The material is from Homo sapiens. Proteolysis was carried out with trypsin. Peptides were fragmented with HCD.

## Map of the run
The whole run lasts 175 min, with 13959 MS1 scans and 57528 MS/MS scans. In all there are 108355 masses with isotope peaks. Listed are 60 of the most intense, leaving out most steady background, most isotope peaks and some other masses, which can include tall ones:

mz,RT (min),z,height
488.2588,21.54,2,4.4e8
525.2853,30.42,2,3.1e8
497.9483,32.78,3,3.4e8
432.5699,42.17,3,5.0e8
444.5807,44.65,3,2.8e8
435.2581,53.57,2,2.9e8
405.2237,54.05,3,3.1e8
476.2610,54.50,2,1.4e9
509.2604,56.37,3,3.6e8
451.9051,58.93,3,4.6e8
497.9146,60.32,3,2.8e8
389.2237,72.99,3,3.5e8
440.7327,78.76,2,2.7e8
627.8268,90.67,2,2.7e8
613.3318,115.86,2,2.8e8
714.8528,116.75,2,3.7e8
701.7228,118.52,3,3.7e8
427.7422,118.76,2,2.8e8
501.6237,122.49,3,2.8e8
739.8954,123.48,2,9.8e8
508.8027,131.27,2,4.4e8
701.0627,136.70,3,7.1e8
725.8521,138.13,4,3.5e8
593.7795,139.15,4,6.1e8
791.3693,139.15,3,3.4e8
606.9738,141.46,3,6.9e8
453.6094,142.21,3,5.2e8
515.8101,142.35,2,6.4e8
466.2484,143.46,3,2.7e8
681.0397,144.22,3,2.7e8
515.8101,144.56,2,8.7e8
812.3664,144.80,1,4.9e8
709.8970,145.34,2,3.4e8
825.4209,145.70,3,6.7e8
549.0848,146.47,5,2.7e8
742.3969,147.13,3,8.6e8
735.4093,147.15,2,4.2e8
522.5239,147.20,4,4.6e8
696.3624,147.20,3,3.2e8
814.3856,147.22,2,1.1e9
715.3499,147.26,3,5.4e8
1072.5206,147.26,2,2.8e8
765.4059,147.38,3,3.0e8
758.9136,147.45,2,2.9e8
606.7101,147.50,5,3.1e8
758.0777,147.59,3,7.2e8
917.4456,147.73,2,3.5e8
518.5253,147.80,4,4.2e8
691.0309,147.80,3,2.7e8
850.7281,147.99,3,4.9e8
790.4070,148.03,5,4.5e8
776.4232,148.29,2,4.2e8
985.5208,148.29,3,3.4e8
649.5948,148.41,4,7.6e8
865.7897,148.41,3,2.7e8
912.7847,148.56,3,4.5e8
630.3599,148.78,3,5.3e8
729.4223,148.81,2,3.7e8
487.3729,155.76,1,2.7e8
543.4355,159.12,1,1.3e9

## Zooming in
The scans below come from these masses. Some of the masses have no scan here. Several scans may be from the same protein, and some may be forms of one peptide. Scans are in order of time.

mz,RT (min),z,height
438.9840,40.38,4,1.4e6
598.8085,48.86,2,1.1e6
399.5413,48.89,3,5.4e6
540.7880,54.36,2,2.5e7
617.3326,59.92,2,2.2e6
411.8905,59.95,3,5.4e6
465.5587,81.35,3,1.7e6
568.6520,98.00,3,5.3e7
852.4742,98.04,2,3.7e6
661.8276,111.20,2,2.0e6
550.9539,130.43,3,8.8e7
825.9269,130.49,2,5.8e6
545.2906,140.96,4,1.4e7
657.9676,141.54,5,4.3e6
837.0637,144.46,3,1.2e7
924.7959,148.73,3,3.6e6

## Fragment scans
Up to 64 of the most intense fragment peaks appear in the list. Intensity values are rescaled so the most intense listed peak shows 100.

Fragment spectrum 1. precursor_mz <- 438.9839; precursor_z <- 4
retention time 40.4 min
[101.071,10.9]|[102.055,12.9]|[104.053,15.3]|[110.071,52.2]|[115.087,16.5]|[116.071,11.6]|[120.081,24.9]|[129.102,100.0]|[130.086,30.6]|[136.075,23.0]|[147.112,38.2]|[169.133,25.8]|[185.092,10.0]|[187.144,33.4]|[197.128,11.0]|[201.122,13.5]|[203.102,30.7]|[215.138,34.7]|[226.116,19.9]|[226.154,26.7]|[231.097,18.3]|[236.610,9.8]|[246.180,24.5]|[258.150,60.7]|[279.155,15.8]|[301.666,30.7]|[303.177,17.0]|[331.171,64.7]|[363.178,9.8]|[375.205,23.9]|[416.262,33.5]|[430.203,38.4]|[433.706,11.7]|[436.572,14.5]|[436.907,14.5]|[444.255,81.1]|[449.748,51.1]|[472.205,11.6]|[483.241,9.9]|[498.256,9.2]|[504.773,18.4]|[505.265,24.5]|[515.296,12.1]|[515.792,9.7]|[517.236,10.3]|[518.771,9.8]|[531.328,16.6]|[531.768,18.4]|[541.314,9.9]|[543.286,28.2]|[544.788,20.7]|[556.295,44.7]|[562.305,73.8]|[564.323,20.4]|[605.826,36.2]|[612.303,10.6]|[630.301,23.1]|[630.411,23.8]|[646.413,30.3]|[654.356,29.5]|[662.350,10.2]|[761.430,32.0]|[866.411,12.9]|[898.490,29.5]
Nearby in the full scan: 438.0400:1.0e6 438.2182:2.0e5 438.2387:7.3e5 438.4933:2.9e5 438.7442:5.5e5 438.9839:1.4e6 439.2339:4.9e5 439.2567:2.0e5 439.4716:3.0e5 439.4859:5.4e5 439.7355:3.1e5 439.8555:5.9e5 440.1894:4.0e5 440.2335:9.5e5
What it could be:
1) GTRDLSPQHMVVREK [99%]
Source protein: Histidine--tRNA ligase, mitochondrial (HARS2, P49590)
Peak identities:
129.102  y1-H2O
562.305  y9++
110.071  imm. H
449.748  y7++
430.203  b4
147.112  y1
605.826  y10++
761.430  y6
130.086  y1-NH3
898.490  y7
543.286  b5
505.265  y8-NH3++
375.205  y9+++
504.773  y8-H2O++
531.328  y4
104.053  imm. M
102.055  imm. E
101.071  imm. Q
612.303  b6-H2O
363.178  internal PQH

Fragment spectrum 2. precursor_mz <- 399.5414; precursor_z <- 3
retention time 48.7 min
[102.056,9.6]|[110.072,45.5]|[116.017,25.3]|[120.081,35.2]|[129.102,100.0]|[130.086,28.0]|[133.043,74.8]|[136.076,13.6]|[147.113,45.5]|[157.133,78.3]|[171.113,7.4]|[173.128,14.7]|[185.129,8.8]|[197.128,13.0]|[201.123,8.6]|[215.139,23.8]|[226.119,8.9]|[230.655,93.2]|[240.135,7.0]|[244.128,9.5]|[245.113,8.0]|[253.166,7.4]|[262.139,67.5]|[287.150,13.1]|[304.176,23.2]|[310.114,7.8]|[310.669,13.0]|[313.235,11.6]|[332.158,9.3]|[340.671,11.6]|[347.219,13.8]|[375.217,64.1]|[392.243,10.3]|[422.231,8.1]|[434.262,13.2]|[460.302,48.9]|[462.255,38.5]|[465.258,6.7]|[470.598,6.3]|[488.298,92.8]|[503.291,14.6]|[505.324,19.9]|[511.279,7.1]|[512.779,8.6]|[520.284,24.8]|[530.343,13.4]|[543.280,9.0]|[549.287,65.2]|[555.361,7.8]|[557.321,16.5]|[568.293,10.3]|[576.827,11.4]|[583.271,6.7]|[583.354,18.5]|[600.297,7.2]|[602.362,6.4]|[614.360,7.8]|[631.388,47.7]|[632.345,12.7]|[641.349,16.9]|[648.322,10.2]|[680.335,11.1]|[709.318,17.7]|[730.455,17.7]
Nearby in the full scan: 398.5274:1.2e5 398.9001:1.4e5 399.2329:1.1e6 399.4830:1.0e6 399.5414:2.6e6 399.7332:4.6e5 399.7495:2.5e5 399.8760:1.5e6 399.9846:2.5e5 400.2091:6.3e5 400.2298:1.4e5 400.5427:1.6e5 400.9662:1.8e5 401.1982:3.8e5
What it could be:
1) FRAIC[Carbamidomethyl]SSIDK [99%]
Source protein: Histidine--tRNA ligase, mitochondrial (HARS2, P49590)
Peak identities:
129.102  y1-H2O
488.298  b4
133.043  imm. C(cam)
262.139  y2
549.287  y5
375.217  b3
460.302  a4
147.113  y1
462.255  y4
120.081  imm. F
130.086  y1-NH3
304.176  b2
709.318  y6
347.219  a3
287.150  b2-NH3
648.322  b5
244.128  y2-H2O
245.113  y2-NH3

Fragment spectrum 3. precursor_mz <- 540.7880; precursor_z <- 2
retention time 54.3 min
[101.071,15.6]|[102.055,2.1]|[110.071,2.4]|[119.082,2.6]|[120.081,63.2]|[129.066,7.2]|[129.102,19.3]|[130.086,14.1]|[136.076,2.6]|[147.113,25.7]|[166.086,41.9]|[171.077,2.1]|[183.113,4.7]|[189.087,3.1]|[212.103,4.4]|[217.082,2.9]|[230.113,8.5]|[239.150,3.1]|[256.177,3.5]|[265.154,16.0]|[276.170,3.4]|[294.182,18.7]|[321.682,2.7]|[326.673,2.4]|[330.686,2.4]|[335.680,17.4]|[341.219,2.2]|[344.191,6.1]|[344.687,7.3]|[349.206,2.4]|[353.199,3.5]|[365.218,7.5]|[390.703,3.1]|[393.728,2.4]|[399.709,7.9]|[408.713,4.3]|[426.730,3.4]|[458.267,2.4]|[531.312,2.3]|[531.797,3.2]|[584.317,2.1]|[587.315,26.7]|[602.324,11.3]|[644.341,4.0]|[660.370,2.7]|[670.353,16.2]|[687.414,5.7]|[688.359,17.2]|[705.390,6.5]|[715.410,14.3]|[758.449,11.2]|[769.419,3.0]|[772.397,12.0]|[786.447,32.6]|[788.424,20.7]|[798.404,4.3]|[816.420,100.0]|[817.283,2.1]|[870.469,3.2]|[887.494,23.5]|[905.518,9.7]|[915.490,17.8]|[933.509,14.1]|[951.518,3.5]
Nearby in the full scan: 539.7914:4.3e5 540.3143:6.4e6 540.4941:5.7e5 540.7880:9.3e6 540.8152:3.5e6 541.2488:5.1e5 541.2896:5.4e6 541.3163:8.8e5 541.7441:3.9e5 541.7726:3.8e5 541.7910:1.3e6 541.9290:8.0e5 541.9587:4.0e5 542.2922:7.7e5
What it could be:
1) VRTTETQVF [99%]
Source protein: Histidine--tRNA ligase, mitochondrial (HARS2, P49590)
Peak identities:
816.420  b7
120.081  imm. F
166.086  y1
587.315  b5
887.494  a8
788.424  a7
915.490  b8
335.680  b6-H2O++
688.359  b6
670.353  b6-H2O
265.154  y2
101.071  imm. Q
230.113  internal TQ
399.709  b7-H2O++
344.687  b6++
212.103  internal TQ-H2O
408.713  b7++
798.404  b7-H2O
256.177  b2
239.150  b2-NH3
660.370  a6
458.267  b4
102.055  imm. E

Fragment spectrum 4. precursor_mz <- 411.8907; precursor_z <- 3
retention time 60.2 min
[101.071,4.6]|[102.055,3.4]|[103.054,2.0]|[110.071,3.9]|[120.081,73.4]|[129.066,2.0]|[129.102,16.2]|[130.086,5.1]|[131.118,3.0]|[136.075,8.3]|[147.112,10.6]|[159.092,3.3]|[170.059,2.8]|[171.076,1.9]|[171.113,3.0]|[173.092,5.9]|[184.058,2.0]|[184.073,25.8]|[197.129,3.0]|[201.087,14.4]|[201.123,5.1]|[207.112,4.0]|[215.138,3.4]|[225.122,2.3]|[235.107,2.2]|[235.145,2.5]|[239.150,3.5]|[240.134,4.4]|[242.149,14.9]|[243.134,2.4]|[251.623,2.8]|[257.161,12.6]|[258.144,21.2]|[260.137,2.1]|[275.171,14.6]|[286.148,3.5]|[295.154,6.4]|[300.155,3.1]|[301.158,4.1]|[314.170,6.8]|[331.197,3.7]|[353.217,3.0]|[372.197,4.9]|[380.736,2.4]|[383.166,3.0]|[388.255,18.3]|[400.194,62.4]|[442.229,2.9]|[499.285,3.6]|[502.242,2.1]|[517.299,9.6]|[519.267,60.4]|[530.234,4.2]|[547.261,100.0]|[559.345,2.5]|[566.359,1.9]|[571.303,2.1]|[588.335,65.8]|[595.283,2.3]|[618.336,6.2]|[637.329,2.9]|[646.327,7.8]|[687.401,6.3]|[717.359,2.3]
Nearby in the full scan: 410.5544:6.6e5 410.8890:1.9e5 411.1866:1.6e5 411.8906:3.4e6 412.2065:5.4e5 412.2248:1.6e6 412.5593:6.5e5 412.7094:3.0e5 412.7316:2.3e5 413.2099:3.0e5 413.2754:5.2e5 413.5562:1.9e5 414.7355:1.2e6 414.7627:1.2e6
What it could be:
1) RENFVAEIQK [99%]
Source protein: Histidine--tRNA ligase, mitochondrial (HARS2, P49590)
Peak identities:
547.261  b4
120.081  imm. F
588.335  y5
400.194  b3
519.267  a4
258.144  y2-NH3
388.255  y3
129.102  y1-H2O
242.149  internal IQ
275.171  y2
201.087  internal AE
257.161  y2-H2O
147.112  y1
517.299  y4
646.327  b5
314.170  internal AEI
687.401  y6
618.336  a5
173.092  internal AE-CO
130.086  y1-NH3
372.197  a3
101.071  imm. Q
530.234  b4-NH3
499.285  y4-H2O
286.148  b2
102.055  imm. E
215.138  internal EI-CO
300.155  internal VAE
383.166  b3-NH3
171.113  internal VA
442.229  internal AEIQ
243.134  internal EI
717.359  b6
225.122  internal EI-H2O
571.303  y5-NH3

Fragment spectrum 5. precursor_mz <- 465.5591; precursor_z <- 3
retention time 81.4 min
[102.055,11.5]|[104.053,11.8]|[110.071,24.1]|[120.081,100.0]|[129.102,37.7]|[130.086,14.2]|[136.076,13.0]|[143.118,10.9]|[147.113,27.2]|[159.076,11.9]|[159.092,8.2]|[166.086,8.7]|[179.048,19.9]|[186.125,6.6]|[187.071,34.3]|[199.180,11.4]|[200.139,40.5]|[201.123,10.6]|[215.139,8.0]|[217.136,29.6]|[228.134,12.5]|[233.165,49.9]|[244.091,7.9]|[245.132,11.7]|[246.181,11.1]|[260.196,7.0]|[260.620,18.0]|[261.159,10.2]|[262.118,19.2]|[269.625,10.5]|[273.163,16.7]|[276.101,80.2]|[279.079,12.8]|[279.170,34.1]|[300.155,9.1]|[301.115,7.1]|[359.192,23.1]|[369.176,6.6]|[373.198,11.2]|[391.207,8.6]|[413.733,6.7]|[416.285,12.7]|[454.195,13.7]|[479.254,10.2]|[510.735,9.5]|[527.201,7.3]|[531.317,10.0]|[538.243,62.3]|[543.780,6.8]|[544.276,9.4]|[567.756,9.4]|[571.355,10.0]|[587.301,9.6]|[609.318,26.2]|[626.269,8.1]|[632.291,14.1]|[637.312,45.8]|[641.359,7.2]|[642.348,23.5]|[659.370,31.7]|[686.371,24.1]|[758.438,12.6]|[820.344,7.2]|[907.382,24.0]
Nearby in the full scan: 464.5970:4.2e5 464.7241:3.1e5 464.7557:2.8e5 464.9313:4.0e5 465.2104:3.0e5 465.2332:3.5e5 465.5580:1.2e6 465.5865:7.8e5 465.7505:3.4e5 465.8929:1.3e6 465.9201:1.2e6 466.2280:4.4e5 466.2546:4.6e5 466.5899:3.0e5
What it could be:
1) LFNISGHVNHPC[Carbamidomethyl] [99%]
Source protein: NADH dehydrogenase [ubiquinone] flavoprotein 1, mitochondrial (NDUFV1, P49821)
Peak identities:
120.081  imm. F
276.101  y2
233.165  a2
110.071  imm. H
907.382  y8
179.048  y1
632.291  y11-H2O++
454.195  y8++
261.159  b2
510.735  y9++
567.756  y10++
626.269  y5
527.201  y4
820.344  y7

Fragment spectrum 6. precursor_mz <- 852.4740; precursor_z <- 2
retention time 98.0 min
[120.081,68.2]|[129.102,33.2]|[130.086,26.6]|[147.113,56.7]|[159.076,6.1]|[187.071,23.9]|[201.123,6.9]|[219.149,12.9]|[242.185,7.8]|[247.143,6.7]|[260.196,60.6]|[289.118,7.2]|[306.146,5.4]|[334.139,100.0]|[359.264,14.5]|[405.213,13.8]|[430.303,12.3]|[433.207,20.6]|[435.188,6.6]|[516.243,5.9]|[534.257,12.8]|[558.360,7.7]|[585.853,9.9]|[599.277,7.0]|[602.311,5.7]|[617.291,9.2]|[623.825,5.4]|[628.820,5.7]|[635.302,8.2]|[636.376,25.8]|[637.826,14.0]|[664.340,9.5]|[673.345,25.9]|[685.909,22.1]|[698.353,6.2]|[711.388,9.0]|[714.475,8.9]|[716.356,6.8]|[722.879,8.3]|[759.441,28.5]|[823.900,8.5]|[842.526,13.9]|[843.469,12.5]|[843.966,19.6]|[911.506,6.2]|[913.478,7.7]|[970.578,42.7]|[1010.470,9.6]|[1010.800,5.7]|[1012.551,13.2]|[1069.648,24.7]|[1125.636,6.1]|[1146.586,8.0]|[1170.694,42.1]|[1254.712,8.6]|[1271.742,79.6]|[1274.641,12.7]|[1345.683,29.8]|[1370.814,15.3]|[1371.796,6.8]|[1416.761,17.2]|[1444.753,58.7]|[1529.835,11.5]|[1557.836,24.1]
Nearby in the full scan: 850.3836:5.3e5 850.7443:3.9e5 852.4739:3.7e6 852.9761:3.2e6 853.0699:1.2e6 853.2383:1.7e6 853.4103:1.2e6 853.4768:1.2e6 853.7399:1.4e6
What it could be:
1) GEFVTTVQQRGAAVIK [99%]
Source protein: Malate dehydrogenase, cytoplasmic (MDH1, P40925)
Peak identities:
334.139  b3
1271.742  y12
120.081  imm. F
260.196  y2
1444.753  b14
147.113  y1
970.578  y9
1170.694  y11
129.102  y1-H2O
1345.683  b13
759.441  y14++
130.086  y1-NH3
673.345  b13++
636.376  y12++
1069.648  y10
1557.836  b15
187.071  b2
685.909  y13++
433.207  b4
843.966  parent-NH3++
1416.761  a14
1370.814  y13
359.264  y3
637.826  b12++
842.526  y8
405.213  a4
219.149  internal FV-CO
534.257  b5
1274.641  b12
843.469  parent-H2O++
430.303  y4
1529.835  a15
585.853  y11++
664.340  b13-H2O++
617.291  b6-H2O
1254.712  y12-NH3
722.879  b14++
635.302  b6
1146.586  b10
242.185  y2-H2O
558.360  y6
201.123  internal VT
716.356  b7-H2O
247.143  internal FV
159.076  a2
516.243  b5-H2O
602.311  b11++
628.820  b12-H2O++
306.146  a3

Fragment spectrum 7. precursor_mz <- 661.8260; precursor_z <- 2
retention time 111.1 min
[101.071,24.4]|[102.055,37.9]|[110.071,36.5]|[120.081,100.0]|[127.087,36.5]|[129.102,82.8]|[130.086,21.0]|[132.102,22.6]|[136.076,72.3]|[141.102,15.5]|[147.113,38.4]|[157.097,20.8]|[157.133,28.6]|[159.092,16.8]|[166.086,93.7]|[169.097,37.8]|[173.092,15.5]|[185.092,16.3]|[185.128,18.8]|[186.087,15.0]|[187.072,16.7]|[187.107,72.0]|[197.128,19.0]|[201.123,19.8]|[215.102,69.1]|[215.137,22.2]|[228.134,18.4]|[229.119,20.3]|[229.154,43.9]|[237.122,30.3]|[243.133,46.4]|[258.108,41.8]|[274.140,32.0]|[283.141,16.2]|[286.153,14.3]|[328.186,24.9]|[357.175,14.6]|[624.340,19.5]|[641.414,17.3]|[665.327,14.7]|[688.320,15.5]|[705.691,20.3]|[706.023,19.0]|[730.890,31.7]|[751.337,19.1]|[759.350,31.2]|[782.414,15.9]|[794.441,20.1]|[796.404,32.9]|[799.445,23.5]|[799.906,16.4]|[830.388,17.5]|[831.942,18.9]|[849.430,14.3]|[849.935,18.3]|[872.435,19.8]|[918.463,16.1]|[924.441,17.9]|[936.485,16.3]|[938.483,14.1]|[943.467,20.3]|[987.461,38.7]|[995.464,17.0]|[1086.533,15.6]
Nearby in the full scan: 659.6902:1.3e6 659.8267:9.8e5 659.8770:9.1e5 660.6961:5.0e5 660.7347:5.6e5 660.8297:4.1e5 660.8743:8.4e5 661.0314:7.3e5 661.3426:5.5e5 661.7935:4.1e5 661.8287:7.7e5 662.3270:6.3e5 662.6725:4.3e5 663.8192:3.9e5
What it could be:
1) DVIATDKEDVAF [99%]
Source protein: Malate dehydrogenase, cytoplasmic (MDH1, P40925)
Peak identities:
120.081  imm. F
166.086  y1
187.107  a2
215.102  b2
987.461  b9
102.055  imm. E
237.122  y2
328.186  b3
872.435  b8
995.464  y9
1086.533  b10

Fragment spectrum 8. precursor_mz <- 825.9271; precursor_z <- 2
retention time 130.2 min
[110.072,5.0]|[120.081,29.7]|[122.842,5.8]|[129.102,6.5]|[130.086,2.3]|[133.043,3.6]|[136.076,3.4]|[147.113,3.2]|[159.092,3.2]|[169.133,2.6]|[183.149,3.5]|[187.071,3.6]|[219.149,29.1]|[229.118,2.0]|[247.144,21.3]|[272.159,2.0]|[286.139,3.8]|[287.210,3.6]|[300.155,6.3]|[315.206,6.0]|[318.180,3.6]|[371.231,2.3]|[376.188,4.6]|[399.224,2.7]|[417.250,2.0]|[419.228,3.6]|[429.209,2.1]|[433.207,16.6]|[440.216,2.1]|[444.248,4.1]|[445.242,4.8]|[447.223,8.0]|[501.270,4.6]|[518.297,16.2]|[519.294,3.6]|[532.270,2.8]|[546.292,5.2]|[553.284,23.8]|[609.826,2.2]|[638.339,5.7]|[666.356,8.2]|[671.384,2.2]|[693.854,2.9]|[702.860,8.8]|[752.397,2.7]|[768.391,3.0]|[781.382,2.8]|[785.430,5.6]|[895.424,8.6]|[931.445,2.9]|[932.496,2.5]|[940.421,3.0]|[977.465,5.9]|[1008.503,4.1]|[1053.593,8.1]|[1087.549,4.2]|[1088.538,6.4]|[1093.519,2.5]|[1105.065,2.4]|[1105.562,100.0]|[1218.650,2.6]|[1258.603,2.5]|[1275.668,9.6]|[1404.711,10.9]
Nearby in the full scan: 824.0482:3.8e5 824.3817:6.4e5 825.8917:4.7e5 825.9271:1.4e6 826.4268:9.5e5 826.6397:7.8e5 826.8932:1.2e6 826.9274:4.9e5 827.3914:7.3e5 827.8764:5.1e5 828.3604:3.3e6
What it could be:
1) FVEGLPINDFSREK [99%]
Source protein: Malate dehydrogenase, cytoplasmic (MDH1, P40925)
Peak identities:
1105.562  y9
120.081  imm. F
219.149  a2
553.284  y9++
247.144  b2
433.207  b4
518.297  a5
1404.711  y12
1275.668  y11
702.860  y12++
895.424  y7
666.356  y5
129.102  y1-H2O
1088.538  y9-NH3
300.155  internal EGL
638.339  y11++
546.292  b5
376.188  b3
1087.549  y9-H2O
1008.503  y8
286.139  internal VEG
519.294  y4
187.071  internal EG
147.113  y1
693.854  y12-H2O++
781.382  y6
752.397  y13++
399.224  internal VEGL
1218.650  y10
130.086  y1-NH3
609.826  y10++
440.216  internal PIND
229.118  internal VE

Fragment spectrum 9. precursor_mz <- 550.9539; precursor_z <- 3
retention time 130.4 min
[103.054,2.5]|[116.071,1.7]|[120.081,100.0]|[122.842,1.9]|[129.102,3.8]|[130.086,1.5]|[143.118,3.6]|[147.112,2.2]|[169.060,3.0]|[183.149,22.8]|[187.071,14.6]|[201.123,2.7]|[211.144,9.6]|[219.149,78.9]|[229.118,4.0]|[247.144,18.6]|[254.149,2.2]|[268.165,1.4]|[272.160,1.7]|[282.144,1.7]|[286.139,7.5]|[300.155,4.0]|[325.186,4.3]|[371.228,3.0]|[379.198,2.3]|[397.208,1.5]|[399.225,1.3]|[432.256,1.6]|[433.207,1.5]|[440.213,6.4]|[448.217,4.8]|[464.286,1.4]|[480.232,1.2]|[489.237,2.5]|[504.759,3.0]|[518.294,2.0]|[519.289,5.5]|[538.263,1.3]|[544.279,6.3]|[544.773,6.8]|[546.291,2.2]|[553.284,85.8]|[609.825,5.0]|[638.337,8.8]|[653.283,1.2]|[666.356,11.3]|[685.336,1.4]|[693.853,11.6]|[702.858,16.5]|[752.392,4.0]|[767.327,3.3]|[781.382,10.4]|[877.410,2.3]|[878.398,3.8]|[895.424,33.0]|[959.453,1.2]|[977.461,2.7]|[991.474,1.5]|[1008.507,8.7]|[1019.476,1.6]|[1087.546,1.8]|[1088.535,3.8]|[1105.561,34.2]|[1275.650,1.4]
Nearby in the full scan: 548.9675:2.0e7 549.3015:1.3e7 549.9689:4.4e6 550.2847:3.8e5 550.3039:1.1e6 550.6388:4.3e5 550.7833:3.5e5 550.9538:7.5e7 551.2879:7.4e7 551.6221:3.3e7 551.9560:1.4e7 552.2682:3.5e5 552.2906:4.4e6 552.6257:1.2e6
The same neutral mass as scan 8, in a different charge state and at about the same time. Shared peaks include scan 8's y7, y8, y9, y9++, y10++, y11++, y12++ and y13++.
What it could be:
1) FVEGLPINDFSREK [99%]
Source protein: Malate dehydrogenase, cytoplasmic (MDH1, P40925)
Peak identities:
120.081  imm. F
553.284  y9++
219.149  a2
1105.561  y9
895.424  y7
183.149  internal LP-CO
247.144  b2
702.858  y12++
187.071  internal EG
693.853  y12-H2O++
666.356  y5
781.382  y6
211.144  internal LP
638.337  y11++
1008.507  y8
286.139  internal VEG
544.773  y9-NH3++
440.213  internal PIND
544.279  y9-H2O++
519.289  y4
609.825  y10++
448.217  y7++
325.186  internal PIN
300.155  internal EGL
229.118  internal VE
752.392  y13++
1088.535  y9-NH3
878.398  y7-NH3
129.102  y1-H2O
504.759  y8++
169.060  internal EG-H2O
201.123  internal VE-CO
877.410  y7-H2O
147.112  y1
546.291  b5
518.294  a5
1087.546  y9-H2O
282.144  internal EGL-H2O
432.256  y3
991.474  y8-NH3
433.207  b4
130.086  y1-NH3
397.208  internal EGLP
268.165  internal GLP
399.225  internal VEGL

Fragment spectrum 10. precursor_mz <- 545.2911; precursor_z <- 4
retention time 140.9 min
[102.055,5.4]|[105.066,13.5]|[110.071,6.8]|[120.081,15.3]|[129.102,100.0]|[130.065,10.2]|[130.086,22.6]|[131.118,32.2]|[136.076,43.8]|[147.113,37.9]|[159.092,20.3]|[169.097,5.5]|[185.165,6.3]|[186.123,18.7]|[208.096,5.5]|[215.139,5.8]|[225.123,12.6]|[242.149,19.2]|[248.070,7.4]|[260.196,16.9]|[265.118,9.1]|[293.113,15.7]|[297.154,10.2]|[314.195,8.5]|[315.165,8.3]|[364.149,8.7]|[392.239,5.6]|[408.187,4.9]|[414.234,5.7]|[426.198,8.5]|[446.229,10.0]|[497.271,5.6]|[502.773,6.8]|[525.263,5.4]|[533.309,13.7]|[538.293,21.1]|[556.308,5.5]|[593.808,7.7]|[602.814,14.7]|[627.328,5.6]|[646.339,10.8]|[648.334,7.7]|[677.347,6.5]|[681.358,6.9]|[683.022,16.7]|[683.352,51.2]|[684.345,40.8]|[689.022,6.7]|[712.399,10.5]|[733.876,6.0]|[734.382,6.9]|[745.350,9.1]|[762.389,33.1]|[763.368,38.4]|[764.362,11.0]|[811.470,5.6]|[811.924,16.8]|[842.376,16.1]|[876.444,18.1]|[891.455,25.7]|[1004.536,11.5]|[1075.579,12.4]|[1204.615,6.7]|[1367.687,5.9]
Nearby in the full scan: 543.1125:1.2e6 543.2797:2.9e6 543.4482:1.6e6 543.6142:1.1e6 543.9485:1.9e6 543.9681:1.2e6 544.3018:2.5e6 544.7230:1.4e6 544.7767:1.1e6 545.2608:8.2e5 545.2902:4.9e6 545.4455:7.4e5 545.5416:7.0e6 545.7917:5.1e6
What it could be:
1) LQGKEVGVYEALKDDSWLK [99%]
Source protein: Malate dehydrogenase, cytoplasmic (MDH1, P40925)
Peak identities:
129.102  y1-H2O
136.076  imm. Y
684.345  y11++
763.368  y6
147.113  y1
762.389  y13++
891.455  y7
130.086  y1-NH3
538.293  y9++
159.092  imm. W
242.149  b2
186.123  internal GK
876.444  y15++
260.196  y2
811.924  y14++
293.113  internal YE
602.814  y10++
533.309  y4
225.123  b2-NH3
1075.579  y9
1004.536  y8
646.339  y17+++
712.399  b7
297.154  internal GKE-H2O
446.229  y7++
745.350  y6-H2O
265.118  internal YE-CO
364.149  internal YEA
315.165  internal GKE
593.808  y10-H2O++
648.334  y5
734.382  y12++ M+1
502.773  y8++
689.022  y18+++
1204.615  y10
733.876  y12++
1367.687  y11
414.234  internal GKEV
627.328  y16+++
811.470  b8
556.308  b5
102.055  imm. E

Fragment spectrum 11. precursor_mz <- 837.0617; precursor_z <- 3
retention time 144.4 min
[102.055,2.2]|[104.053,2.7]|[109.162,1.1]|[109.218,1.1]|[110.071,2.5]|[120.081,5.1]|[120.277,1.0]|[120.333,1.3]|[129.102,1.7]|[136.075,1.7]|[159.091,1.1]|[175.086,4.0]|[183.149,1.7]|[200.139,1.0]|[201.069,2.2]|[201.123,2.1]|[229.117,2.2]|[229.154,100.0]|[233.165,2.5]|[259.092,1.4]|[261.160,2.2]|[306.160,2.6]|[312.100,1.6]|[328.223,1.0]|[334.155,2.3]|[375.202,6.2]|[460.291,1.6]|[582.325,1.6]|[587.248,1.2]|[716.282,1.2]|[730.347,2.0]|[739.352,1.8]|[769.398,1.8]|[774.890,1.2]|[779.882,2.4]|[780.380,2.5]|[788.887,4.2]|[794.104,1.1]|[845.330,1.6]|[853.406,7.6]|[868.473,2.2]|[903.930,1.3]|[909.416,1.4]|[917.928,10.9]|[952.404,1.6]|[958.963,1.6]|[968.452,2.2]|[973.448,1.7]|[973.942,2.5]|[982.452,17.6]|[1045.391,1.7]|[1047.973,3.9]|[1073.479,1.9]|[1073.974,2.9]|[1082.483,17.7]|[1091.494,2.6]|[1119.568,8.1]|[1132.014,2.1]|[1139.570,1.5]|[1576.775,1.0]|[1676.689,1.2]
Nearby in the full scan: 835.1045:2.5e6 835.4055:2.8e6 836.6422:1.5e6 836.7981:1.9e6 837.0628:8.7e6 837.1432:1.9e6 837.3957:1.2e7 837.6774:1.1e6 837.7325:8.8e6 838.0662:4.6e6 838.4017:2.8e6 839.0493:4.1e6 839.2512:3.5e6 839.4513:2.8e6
What it could be:
1) LFNISGHVNHPC[Carbamidomethyl]TVEEEMSVPL [99%]
Source protein: NADH dehydrogenase [ubiquinone] flavoprotein 1, mitochondrial (NDUFV1, P49821)
Peak identities:
229.154  y2
1082.483  b19-H2O++
982.452  b17++
917.928  b16++
1119.568  b10
853.406  b15++
375.202  b3
120.081  imm. F
788.887  b14++
1047.973  b18++
104.053  imm. M
1091.494  b19++
780.380  b14-NH3++
973.942  b17-NH3++
233.165  a2
110.071  imm. H
779.882  b14-H2O++
868.473  b8
229.117  internal VE
261.160  b2
102.055  imm. E
1132.014  b20-H2O++
201.123  internal IS
730.347  b13-H2O++
769.398  b7
739.352  b13++
973.448  b17-H2O++
259.092  internal EE
909.416  b16-NH3++
587.248  internal PC[Carbamidomethyl]TVE
1576.775  b14
328.223  y3

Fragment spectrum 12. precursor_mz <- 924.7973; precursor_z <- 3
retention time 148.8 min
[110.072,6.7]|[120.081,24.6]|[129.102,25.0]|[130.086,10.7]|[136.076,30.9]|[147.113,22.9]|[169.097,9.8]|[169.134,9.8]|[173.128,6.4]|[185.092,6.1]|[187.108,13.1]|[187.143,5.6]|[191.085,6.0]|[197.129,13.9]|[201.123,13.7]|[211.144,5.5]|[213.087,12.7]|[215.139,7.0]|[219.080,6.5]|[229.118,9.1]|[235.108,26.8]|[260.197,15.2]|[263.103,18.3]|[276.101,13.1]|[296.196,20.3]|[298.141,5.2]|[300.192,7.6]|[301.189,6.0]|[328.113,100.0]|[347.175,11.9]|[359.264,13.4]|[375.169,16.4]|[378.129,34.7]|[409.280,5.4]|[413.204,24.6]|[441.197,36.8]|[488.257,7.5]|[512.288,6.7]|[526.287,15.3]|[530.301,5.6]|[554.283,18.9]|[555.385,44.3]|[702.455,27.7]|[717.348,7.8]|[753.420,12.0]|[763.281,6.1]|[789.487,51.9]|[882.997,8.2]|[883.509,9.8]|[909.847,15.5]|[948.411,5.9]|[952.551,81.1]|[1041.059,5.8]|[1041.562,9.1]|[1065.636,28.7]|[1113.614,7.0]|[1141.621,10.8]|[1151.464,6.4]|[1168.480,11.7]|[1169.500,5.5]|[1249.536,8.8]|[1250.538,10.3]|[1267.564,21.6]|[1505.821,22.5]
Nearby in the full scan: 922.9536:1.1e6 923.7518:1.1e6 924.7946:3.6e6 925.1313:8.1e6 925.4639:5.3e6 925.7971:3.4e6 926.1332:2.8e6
What it could be:
1) SMGVISDGNSYGVPDDLLYSFPVVIK [99%]
Source protein: Malate dehydrogenase, cytoplasmic (MDH1, P40925)
Peak identities:
328.113  internal PDD
952.551  y8
789.487  y7
555.385  y5
441.197  internal PDDL
136.076  imm. Y
1065.636  y9
702.455  y6
235.108  internal SF
129.102  y1-H2O
120.081  imm. F
147.113  y1
1505.821  y13
1267.564  b13
296.196  internal PVV
554.283  internal PDDLL
375.169  b4
260.197  y2
197.129  internal VP
201.123  internal IS
359.264  y3
276.101  b3
213.087  internal PD
753.420  y13++
347.175  a4
130.086  y1-NH3
1250.538  b13-NH3
169.134  internal VP-CO
229.118  internal DL
717.348  internal PDDLLY
300.192  internal VIS
488.257  b5
219.080  b2
173.128  internal IS-CO
1151.464  b12-NH3
185.092  internal PD-CO
191.085  a2
948.411  b10
409.280  internal PVVI

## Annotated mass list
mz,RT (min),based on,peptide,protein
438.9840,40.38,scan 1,GTRDLSPQHMVVREK,HARS2
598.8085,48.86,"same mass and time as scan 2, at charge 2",FRAIC[Carbamidomethyl]SSIDK,HARS2
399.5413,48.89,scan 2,FRAIC[Carbamidomethyl]SSIDK,HARS2
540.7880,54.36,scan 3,VRTTETQVF,HARS2
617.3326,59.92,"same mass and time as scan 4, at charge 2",RENFVAEIQK,HARS2
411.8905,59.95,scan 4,RENFVAEIQK,HARS2
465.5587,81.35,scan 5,LFNISGHVNHPC[Carbamidomethyl],NDUFV1
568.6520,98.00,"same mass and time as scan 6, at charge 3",GEFVTTVQQRGAAVIK,MDH1
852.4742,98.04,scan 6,GEFVTTVQQRGAAVIK,MDH1
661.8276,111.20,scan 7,DVIATDKEDVAF,MDH1
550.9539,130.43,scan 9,FVEGLPINDFSREK,MDH1
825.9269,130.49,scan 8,FVEGLPINDFSREK,MDH1
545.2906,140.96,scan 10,LQGKEVGVYEALKDDSWLK,MDH1
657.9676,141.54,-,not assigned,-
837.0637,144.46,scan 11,LFNISGHVNHPC[Carbamidomethyl]TVEEEMSVPL,NDUFV1
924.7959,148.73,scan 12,SMGVISDGNSYGVPDDLLYSFPVVIK,MDH1

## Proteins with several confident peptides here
- Scans 1, 2, 3 and 4: 4 peptides of Histidine--tRNA ligase, mitochondrial (HARS2, P49590). These scans cover residues 62-76, 232-241, 405-413 and 492-501 of its 506 residues.
- Scans 5 and 11: 2 peptides of NADH dehydrogenase [ubiquinone] flavoprotein 1, mitochondrial (NDUFV1, P49821). These scans cover residues 275-296 of its 464 residues.
- Scans 6, 7, 8, 9, 10 and 12: 5 peptides of Malate dehydrogenase, cytoplasmic (MDH1, P40925). These scans cover residues 67-78, 202-236, 268-293 and 299-312 of its 334 residues.